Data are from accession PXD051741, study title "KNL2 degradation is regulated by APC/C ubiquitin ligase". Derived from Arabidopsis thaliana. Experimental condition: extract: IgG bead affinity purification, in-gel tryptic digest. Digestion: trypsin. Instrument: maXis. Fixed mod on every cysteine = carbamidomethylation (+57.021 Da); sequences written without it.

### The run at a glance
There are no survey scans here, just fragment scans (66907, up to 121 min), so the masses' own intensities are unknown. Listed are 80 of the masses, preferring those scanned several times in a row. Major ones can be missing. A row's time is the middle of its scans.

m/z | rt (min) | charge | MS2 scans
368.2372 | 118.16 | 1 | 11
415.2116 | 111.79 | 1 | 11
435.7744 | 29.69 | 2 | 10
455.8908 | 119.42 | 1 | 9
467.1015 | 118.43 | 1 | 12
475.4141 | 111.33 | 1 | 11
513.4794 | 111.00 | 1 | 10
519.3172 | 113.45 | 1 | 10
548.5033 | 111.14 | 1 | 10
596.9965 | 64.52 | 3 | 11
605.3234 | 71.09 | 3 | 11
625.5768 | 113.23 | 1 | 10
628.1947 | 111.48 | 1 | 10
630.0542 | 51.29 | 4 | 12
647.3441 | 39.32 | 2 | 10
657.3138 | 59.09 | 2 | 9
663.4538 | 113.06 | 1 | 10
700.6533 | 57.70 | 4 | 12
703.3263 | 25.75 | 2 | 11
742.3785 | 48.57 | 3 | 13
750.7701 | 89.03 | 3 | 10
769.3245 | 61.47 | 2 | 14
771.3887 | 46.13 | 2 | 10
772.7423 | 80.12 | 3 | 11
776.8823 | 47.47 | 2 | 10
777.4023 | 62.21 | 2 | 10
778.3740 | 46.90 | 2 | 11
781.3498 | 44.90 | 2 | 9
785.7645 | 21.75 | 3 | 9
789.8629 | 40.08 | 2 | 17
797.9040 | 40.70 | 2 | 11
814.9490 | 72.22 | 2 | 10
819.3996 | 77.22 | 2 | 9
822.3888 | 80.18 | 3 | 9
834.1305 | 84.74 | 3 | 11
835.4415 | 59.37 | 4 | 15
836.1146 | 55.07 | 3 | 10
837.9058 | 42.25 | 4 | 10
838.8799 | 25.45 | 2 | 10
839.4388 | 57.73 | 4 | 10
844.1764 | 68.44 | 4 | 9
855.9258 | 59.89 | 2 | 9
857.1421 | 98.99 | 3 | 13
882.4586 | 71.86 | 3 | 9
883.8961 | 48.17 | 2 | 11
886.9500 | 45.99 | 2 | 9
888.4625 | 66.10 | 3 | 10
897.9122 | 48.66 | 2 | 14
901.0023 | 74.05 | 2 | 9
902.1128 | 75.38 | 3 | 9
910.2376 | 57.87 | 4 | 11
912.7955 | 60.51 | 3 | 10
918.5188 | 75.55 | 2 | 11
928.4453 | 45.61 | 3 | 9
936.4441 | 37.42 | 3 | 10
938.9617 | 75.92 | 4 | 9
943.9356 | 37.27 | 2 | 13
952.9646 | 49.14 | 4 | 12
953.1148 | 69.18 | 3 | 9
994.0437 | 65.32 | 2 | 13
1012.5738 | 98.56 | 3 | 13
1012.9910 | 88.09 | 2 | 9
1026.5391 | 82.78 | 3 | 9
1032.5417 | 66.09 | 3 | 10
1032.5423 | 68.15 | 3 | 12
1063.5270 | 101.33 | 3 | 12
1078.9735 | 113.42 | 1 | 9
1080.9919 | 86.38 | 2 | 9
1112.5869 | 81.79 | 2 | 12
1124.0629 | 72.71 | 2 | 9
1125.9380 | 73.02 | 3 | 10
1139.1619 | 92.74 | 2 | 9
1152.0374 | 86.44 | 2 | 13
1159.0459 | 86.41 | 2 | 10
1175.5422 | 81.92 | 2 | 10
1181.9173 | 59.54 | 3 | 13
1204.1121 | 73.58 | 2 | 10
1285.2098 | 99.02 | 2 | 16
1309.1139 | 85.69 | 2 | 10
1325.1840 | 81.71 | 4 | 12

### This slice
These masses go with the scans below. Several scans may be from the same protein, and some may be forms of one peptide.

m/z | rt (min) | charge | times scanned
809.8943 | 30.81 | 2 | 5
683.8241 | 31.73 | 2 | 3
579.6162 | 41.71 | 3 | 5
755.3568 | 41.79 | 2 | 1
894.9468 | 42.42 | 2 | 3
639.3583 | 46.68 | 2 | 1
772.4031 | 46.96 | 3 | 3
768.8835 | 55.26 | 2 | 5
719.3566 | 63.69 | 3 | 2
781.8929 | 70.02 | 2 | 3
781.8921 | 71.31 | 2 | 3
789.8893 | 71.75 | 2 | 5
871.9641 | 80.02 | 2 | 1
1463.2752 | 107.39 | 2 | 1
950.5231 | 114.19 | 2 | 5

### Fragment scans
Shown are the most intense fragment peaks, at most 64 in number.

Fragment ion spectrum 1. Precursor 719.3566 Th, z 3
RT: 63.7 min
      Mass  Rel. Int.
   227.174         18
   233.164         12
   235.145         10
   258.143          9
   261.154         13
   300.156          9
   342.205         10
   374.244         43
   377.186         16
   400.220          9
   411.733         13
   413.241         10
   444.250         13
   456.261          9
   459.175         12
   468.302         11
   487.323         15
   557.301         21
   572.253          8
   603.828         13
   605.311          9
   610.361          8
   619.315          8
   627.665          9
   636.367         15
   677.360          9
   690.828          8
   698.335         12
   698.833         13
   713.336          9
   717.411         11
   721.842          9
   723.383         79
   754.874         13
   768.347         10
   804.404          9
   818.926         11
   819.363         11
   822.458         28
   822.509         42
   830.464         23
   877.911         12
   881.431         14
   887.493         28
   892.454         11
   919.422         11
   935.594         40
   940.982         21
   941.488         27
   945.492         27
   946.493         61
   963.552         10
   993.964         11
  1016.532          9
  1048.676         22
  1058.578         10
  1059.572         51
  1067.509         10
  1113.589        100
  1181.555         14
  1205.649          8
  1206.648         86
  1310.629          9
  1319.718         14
Peak identities:
* 636.367 = y5+
* 963.552 = y8+
* 1319.718 = y11+
* 818.926 = y13++
* 892.454 = y14++
* 940.982 = y15++
* 941.488 = y15++ 13C
Peptide: GSMPFMWEQVVDLTYKPK (highly likely)

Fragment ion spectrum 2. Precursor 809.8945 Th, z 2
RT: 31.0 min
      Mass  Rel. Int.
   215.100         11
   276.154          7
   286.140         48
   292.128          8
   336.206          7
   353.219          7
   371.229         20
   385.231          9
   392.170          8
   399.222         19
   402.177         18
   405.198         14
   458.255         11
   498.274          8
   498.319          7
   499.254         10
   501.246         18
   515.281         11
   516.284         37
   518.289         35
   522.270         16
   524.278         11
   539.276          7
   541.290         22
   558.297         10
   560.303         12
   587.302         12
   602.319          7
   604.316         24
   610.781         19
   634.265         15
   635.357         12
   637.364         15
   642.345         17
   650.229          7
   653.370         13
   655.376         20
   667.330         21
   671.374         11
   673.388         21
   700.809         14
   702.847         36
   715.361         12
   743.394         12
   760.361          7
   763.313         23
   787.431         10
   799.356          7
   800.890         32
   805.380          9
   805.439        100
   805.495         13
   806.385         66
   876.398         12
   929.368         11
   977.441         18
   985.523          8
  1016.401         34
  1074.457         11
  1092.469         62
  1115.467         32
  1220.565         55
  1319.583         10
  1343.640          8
Peak identities:
* 276.154 = y2+
* 405.198 = y3+
* 634.265 = y5+
* 763.313 = y6+
* 876.398 = y7+
* 977.441 = y8+
* 1092.469 = y9+
* 1220.565 = y10+
* 610.781 = y10++
* 667.330 = y11++
* 702.847 = y12++
* 760.361 = y13++
* 215.100 = b2+
* 286.140 = b3+
* 399.222 = b4+
* 642.345 = b6+
* 743.394 = b7+
* 985.523 = b9+
* 1343.640 = b12+
* 1074.457 = y9-H2O+
* 371.229 = a4+
* 800.890 = prec-H2O++
Peptide: VDAIKDTLENDEEK (almost certain)

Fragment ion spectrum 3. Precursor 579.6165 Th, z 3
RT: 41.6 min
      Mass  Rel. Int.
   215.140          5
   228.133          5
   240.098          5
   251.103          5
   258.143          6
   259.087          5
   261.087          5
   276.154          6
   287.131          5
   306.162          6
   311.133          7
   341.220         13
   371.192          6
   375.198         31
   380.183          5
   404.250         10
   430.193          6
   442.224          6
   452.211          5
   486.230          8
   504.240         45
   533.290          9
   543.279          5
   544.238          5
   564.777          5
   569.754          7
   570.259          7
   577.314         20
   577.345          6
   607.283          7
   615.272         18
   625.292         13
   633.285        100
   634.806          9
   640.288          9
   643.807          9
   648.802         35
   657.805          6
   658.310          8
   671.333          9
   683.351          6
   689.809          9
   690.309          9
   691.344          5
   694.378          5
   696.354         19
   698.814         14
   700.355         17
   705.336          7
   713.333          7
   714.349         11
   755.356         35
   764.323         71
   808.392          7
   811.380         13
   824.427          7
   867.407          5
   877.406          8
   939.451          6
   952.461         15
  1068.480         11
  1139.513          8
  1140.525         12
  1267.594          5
Peak identities:
* 276.154 = y2+
* 404.250 = y3+
* 533.290 = y4+
* 696.354 = y5+
* 811.380 = y6+
* 939.451 = y7+
* 1068.480 = y8+
* 1139.513 = y9+
* 570.259 = y9++
* 1267.594 = y10+
* 698.814 = y11++
* 755.356 = y12++
* 228.133 = b2+
* 341.220 = b3+
* 258.143 = y2-H2O+
* 625.292 = y10-H2O++
* 689.809 = y11-H2O++
* 690.309 = y11-NH3++
* 371.192 = internal-IEQ
Peptide: NLIEQAEQDYEKEK (almost certain)

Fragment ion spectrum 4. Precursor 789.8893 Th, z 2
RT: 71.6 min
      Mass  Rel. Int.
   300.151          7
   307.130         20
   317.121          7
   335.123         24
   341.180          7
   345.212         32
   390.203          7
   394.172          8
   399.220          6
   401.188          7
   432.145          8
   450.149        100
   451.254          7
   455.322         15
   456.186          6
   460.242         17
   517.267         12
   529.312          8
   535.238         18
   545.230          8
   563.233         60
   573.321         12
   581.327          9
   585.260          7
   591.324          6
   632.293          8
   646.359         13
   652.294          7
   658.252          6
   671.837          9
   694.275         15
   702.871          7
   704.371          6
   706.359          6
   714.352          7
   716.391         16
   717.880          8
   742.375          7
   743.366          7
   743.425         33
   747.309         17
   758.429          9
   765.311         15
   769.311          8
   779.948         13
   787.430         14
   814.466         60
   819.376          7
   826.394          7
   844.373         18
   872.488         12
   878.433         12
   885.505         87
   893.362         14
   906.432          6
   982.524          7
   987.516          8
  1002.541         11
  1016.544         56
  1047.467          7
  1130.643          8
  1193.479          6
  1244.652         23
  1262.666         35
Peak identities:
* 345.212 = y3+
* 460.242 = y4+
* 573.321 = y5+
* 743.425 = y7+
* 814.466 = y8+
* 885.505 = y9+
* 1016.544 = y10+
* 1244.652 = y12+
* 335.123 = b2+
* 450.149 = b3+
* 563.233 = b4+
* 694.275 = b5+
* 765.311 = b6+
* 893.362 = b8+
* 399.220 = y8-NH3++
* 432.145 = b3-H2O+
* 545.230 = b4-H2O+
* 747.309 = b6-H2O+
* 307.130 = a2+
* 535.238 = a4+
Peptide: (ac)-YEDLMAAGIIDPTK (highly likely)

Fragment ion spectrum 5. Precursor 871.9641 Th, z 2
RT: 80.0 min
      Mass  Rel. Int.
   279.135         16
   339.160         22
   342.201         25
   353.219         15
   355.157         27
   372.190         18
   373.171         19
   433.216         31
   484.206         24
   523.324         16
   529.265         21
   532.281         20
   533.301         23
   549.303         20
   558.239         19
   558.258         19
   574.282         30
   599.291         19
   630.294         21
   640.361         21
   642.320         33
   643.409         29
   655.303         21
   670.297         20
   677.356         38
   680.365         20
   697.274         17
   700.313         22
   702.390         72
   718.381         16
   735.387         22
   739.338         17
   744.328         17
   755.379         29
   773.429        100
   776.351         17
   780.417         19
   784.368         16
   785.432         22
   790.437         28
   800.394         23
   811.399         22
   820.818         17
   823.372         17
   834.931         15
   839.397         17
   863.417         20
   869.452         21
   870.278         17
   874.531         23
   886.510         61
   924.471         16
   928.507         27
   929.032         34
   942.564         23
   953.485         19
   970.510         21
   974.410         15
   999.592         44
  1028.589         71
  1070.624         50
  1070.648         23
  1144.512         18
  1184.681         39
Peak identities:
* 433.216 = y4+
* 532.281 = y5+
* 702.390 = y7+
* 773.429 = y8+
* 886.510 = y9+
* 999.592 = y10+
* 1070.624 = y11+
* 1184.681 = y12+
* 373.171 = b4+
* 744.328 = b7+
* 970.510 = b9+
* 677.356 = y13-NH3++
* 355.157 = b4-H2O+
* 839.397 = b8-H2O+
* 953.485 = b9-NH3+
Peptide: DVASWNALIAGLVSGNR (almost certain)

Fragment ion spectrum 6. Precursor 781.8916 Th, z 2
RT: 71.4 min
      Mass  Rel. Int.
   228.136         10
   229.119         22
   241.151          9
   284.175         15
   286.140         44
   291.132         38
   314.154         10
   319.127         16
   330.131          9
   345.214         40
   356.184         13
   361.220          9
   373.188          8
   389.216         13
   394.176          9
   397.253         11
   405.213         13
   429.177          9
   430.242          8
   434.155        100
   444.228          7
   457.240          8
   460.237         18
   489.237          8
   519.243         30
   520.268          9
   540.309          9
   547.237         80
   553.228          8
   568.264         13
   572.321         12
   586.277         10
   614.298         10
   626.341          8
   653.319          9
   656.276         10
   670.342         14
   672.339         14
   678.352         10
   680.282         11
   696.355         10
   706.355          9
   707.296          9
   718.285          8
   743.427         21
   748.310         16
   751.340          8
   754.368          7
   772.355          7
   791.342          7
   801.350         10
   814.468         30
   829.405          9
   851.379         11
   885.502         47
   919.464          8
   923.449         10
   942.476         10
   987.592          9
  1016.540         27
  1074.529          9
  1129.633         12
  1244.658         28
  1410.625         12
Relative to scan 4, this peptide measures about 16.00 Da lighter. Shared peaks include scan 4's y3+, y4+, y7+, y8+, y9+, y10+ and y12+. Shifted by that mass: that scan's b2+ to 319.127, b3+ to 434.155, b4+ to 547.237.
Peak identities:
* 345.214 = y3+
* 460.237 = y4+
* 743.427 = y7+
* 814.468 = y8+
* 885.502 = y9+
* 1016.540 = y10+
* 1129.633 = y11+
* 1244.658 = y12+
* 319.127 = b2+
* 434.155 = b3+
* 547.237 = b4+
* 678.352 = y13-H2O++
* 291.132 = a2+
* 519.243 = a4+
* 229.119 = internal-DL
Peptide: (+26)-YEDLMAAGIIDPTK (highly likely)

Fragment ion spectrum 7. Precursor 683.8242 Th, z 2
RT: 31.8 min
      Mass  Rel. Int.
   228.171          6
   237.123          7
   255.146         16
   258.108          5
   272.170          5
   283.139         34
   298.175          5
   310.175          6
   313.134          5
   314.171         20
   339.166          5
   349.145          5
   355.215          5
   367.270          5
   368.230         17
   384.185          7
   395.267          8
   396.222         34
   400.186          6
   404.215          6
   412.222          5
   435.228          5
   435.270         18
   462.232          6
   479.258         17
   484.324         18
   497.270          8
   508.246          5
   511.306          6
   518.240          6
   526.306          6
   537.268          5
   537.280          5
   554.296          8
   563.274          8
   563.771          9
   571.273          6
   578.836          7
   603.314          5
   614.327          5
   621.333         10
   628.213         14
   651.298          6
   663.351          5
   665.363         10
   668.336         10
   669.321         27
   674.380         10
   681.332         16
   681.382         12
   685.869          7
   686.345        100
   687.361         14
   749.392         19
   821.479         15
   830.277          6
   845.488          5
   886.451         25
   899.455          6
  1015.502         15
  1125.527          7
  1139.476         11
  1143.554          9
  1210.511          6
Peak identities: -
Peptide: unknown

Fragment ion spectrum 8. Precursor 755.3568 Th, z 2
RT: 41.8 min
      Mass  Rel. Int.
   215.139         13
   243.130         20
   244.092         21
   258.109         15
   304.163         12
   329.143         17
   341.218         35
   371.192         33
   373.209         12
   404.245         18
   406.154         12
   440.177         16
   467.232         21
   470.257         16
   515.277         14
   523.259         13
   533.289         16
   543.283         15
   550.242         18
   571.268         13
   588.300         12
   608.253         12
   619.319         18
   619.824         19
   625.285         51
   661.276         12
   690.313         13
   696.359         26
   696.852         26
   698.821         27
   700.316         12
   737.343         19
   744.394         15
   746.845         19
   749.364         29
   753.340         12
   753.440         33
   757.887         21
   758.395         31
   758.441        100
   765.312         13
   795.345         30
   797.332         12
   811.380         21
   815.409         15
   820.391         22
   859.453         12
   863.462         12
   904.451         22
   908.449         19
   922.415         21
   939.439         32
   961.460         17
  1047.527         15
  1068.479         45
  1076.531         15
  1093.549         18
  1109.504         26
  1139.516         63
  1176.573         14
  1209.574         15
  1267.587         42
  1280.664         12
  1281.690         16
Against scan 3, this peptide measures about 227.13 Da lighter. Shared peaks include scan 3's y4+, y5+, y6+, y7+, y8+, y9+, y10+ and y11++.
Peak identities:
* 404.245 = y3+
* 533.289 = y4+
* 696.359 = y5+
* 811.380 = y6+
* 939.439 = y7+
* 1068.479 = y8+
* 1139.516 = y9+
* 1267.587 = y10+
* 698.821 = y11++
* 243.130 = b2+
* 371.192 = b3+
* 571.268 = b5+
* 515.277 = y4-H2O+
* 922.415 = y7-NH3+
* 625.285 = y10-H2O++
* 690.313 = y11-NH3++
* 797.332 = b7-NH3+
* 215.139 = a2+
* 746.845 = prec-NH3++
* 329.143 = internal-EQA
Peptide: IEQAEQDYEKEK (almost certain)

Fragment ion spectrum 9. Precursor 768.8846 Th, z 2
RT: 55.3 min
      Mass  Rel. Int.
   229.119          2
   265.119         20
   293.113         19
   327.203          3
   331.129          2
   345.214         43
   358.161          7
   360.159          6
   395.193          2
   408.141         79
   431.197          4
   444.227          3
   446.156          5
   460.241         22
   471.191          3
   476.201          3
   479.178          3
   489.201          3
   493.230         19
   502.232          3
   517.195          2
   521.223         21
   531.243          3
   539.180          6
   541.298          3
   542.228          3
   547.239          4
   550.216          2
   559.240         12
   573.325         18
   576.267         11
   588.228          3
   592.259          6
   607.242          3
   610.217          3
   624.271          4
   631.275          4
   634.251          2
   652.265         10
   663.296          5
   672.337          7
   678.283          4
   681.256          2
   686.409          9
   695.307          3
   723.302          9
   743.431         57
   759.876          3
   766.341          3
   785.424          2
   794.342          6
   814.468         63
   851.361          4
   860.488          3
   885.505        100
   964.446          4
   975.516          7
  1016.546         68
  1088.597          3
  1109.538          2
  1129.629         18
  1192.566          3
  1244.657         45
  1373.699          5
Compared with scan 6, this peptide measures about 26.01 Da lighter. The peaks in common include scan 6's y3+, y4+, y7+, y8+, y9+, y10+, y11+ and y12+. Moved by the same mass: that scan's b2+ to 293.113, b3+ to 408.141, b4+ to 521.223.
Peak identities:
* 345.214 = y3+
* 460.241 = y4+
* 573.325 = y5+
* 686.409 = y6+
* 743.431 = y7+
* 814.468 = y8+
* 885.505 = y9+
* 1016.546 = y10+
* 1129.629 = y11+
* 1244.657 = y12+
* 1373.699 = y13+
* 293.113 = b2+
* 408.141 = b3+
* 521.223 = b4+
* 652.265 = b5+
* 723.302 = b6+
* 794.342 = b7+
* 851.361 = b8+
* 964.446 = b9+
* 1192.566 = b11+
* 327.203 = y3-H2O+
* 634.251 = b5-H2O+
* 265.119 = a2+
* 493.230 = a4+
* 624.271 = a5+
* 695.307 = a6+
* 766.341 = a7+
* 759.876 = prec-H2O++
* 229.119 = internal-DL
* 358.161 = internal-EDL
* 360.159 = internal-DLM
* 431.197 = internal-DLMA
* 489.201 = internal-EDLM
Peptide: YEDLMAAGIIDPTK (almost certain)

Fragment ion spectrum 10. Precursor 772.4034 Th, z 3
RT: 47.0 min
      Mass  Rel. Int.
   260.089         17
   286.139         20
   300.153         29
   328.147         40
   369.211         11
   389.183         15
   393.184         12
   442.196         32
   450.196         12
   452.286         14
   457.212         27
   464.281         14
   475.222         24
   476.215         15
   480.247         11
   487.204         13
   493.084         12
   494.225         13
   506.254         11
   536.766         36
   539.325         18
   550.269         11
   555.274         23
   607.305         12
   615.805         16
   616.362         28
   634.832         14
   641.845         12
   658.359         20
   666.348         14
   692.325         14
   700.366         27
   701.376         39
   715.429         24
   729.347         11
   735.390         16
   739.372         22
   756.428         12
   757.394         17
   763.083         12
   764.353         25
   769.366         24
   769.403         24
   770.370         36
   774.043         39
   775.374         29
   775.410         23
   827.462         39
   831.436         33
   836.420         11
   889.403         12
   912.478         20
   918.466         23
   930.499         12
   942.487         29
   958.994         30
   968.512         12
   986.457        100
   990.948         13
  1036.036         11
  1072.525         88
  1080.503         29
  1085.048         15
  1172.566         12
Peak identities:
* 616.362 = y6+
* 715.429 = y7+
* 958.994 = y17++
* 286.139 = b3+
* 1085.048 = b20++
Peptide: VDAIKDTLENDEEKVGAEIVK (highly likely)

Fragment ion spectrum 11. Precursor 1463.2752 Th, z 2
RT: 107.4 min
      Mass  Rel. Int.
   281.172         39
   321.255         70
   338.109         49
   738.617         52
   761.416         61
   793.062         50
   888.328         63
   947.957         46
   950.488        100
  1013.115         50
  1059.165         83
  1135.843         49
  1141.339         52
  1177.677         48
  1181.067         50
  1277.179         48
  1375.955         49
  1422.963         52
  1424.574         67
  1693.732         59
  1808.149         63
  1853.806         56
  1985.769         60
Peak identities: -
Peptide: no reliable match

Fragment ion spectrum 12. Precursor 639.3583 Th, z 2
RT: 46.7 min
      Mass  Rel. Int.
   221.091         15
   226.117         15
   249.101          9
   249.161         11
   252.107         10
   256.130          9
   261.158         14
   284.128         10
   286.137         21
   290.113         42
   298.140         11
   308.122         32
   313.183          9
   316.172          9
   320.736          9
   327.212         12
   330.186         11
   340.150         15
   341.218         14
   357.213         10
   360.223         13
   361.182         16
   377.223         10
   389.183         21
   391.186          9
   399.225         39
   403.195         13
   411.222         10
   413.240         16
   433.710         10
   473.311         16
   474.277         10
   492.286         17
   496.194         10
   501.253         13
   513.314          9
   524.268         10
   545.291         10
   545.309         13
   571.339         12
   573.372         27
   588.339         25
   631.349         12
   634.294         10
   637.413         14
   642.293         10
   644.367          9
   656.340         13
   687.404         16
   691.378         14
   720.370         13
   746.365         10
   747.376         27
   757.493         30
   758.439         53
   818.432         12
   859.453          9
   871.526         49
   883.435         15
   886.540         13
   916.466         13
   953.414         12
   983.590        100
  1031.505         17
Peak identities:
* 261.158 = y2+
* 360.223 = y3+
* 473.311 = y4+
* 588.339 = y5+
* 687.404 = y6+
* 758.439 = y7+
* 871.526 = y8+
* 221.091 = b2+
* 308.122 = b3+
* 290.113 = b3-H2O+
* 389.183 = b4-H2O+
* 357.213 = internal-GSVL
* 399.225 = internal-LAVD
Peptide: YGSVLAVDLVNK (almost certain)

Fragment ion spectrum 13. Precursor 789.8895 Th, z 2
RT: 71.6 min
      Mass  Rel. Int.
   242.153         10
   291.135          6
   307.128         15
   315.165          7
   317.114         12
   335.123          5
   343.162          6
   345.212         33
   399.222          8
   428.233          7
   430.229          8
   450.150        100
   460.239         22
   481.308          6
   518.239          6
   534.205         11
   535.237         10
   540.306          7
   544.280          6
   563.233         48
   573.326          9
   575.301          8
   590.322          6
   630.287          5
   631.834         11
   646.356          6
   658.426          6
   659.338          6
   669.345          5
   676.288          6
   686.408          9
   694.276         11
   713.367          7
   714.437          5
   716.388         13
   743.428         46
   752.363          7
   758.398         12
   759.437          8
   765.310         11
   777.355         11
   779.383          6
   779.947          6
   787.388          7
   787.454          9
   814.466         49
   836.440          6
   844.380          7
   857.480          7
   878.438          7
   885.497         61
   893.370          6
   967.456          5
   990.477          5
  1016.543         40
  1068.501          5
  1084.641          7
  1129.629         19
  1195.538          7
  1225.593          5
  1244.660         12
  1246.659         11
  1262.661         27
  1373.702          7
The same precursor as scan 4 and at about the same time. Shared peaks include that scan's y3+, y4+, y5+, y7+, y8+, y9+, y10+ and y12+.
Peak identities:
* 345.212 = y3+
* 460.239 = y4+
* 573.326 = y5+
* 686.408 = y6+
* 743.428 = y7+
* 814.466 = y8+
* 885.497 = y9+
* 1016.543 = y10+
* 1129.629 = y11+
* 1244.660 = y12+
* 1373.702 = y13+
* 335.123 = b2+
* 450.150 = b3+
* 563.233 = b4+
* 694.276 = b5+
* 765.310 = b6+
* 893.370 = b8+
* 399.222 = y8-NH3++
* 317.114 = b2-H2O+
* 307.128 = a2+
* 535.237 = a4+
Peptide: (ac)-YEDLMAAGIIDPTK (highly likely)

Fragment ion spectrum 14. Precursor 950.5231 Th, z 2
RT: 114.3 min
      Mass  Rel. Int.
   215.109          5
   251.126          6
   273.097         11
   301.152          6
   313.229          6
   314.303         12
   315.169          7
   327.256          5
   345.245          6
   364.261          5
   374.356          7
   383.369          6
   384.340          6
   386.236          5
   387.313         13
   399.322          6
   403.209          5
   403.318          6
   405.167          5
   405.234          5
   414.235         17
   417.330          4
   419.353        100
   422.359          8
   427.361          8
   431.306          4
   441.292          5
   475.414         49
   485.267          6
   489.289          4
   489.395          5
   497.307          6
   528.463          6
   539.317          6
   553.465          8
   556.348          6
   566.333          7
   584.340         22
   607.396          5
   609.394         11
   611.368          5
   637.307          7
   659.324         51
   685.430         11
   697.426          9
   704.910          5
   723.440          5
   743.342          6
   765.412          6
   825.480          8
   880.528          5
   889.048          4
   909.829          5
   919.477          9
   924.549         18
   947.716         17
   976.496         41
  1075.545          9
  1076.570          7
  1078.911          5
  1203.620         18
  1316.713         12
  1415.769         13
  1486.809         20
Peak identities:
* 919.477 = y8+
* 976.496 = y9+
* 1075.545 = y10+
* 1203.620 = y11+
* 1316.713 = y12+
* 1415.769 = y13+
* 1486.809 = y14+
* 315.169 = b4+
* 414.235 = b5+
* 485.267 = b6+
* 584.340 = b7+
* 697.426 = b8+
* 825.480 = b9+
* 924.549 = b10+
* 566.333 = b7-H2O+
* 556.348 = a7+
* 301.152 = internal-AQT
Peptide: LSGGVAVIQVGAQTETELK (highly likely)

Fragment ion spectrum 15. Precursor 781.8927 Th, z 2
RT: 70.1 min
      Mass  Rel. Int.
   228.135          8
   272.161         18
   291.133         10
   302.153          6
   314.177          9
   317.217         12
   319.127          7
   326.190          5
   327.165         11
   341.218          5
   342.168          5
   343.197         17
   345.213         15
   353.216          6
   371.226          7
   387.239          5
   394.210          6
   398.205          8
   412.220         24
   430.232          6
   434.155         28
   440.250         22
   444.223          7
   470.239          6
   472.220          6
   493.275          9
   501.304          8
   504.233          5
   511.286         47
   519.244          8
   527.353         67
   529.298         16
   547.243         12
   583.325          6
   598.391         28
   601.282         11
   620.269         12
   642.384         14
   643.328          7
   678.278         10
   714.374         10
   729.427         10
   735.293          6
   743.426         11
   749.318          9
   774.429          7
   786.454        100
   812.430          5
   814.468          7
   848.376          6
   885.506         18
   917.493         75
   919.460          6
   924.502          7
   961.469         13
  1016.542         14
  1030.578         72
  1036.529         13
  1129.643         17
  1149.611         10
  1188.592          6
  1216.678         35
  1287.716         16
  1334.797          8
The same precursor as scan 6. Shared peaks include that scan's b3+, b4+, y3+, y7+, y8+, y9+, y10+ and y11+.
Peak identities:
* 345.213 = y3+
* 743.426 = y7+
* 814.468 = y8+
* 885.506 = y9+
* 1016.542 = y10+
* 1129.643 = y11+
* 319.127 = b2+
* 434.155 = b3+
* 547.243 = b4+
* 678.278 = b5+
* 749.318 = b6+
* 291.133 = a2+
* 519.244 = a4+
Peptide: (+26)-YEDLMAAGIIDPTK (highly likely)

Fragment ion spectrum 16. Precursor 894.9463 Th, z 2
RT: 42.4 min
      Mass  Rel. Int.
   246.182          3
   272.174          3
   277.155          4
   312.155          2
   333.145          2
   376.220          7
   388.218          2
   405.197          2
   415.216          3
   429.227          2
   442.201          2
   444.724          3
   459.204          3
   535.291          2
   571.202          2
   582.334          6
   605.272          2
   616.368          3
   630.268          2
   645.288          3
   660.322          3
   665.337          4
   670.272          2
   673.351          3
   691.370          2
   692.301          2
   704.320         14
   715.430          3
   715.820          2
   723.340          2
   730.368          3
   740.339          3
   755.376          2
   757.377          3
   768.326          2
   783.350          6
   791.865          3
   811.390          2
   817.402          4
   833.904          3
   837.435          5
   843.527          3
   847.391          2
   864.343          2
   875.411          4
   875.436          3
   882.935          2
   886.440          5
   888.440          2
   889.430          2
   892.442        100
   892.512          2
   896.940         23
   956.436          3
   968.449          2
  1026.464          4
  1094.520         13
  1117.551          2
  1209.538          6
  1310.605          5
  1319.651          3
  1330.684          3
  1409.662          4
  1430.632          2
Peak identities:
* 246.182 = y2+
* 616.368 = y6+
* 715.430 = y7+
* 843.527 = y8+
* 1330.684 = y12+
* 730.368 = y13++
* 837.435 = y15++
* 459.204 = b4+
* 1430.632 = b13+
* 715.820 = b13++
* 312.155 = b3-H2O+
* 670.272 = b6-H2O+
* 886.440 = prec-NH3++
Peptide: DTLENDEEKVGAEIVK (highly likely)

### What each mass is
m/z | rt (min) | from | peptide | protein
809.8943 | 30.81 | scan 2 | VDAIKDTLENDEEK | CPN60B2
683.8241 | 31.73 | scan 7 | unlabelled | -
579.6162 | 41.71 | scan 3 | NLIEQAEQDYEKEK | CPN60B2 (or a close relative)
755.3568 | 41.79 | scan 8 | IEQAEQDYEKEK | CPN60B2 (or a close relative)
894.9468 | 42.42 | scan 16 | DTLENDEEKVGAEIVK | CPN60B2
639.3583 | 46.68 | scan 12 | YGSVLAVDLVNK | SAC7 (or a close relative)
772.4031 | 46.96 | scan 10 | VDAIKDTLENDEEKVGAEIVK | CPN60B2
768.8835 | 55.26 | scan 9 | YEDLMAAGIIDPTK | CPN60B2 (or a close relative)
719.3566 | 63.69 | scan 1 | GSMPFMWEQVVDLTYKPK | SAC7
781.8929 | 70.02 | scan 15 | (+26)-YEDLMAAGIIDPTK | CPN60B2 (or a close relative)
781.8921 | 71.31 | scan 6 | (+26)-YEDLMAAGIIDPTK | CPN60B2 (or a close relative)
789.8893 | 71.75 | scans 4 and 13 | (ac)-YEDLMAAGIIDPTK | CPN60B2 (or a close relative)
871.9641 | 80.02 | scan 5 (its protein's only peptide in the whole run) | DVASWNALIAGLVSGNR | PCMP-H68 (rests on one peptide)
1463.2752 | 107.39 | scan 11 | unlabelled | -
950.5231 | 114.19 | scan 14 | LSGGVAVIQVGAQTETELK | CPN60B2 (or a close relative)

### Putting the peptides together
- Scans 1 and 12: 2 peptides of Phosphoinositide phosphatase SAC7 (SAC7, Q9C5G5). These scans cover residues 265-282 and 306-317 of its 597 residues. 1 of the peptides could also come from a close relative.
- Scans 2, 3, 4, 6, 8, 9, 10, 13, 14, 15 and 16: 7 peptides of Chaperonin 60 subunit beta 2, chloroplastic (CPN60B2, Q9LJE4). These scans cover residues 401-414, 422-440, 476-496 and 538-551 of its 596 residues. 4 of the peptides could also come from a close relative.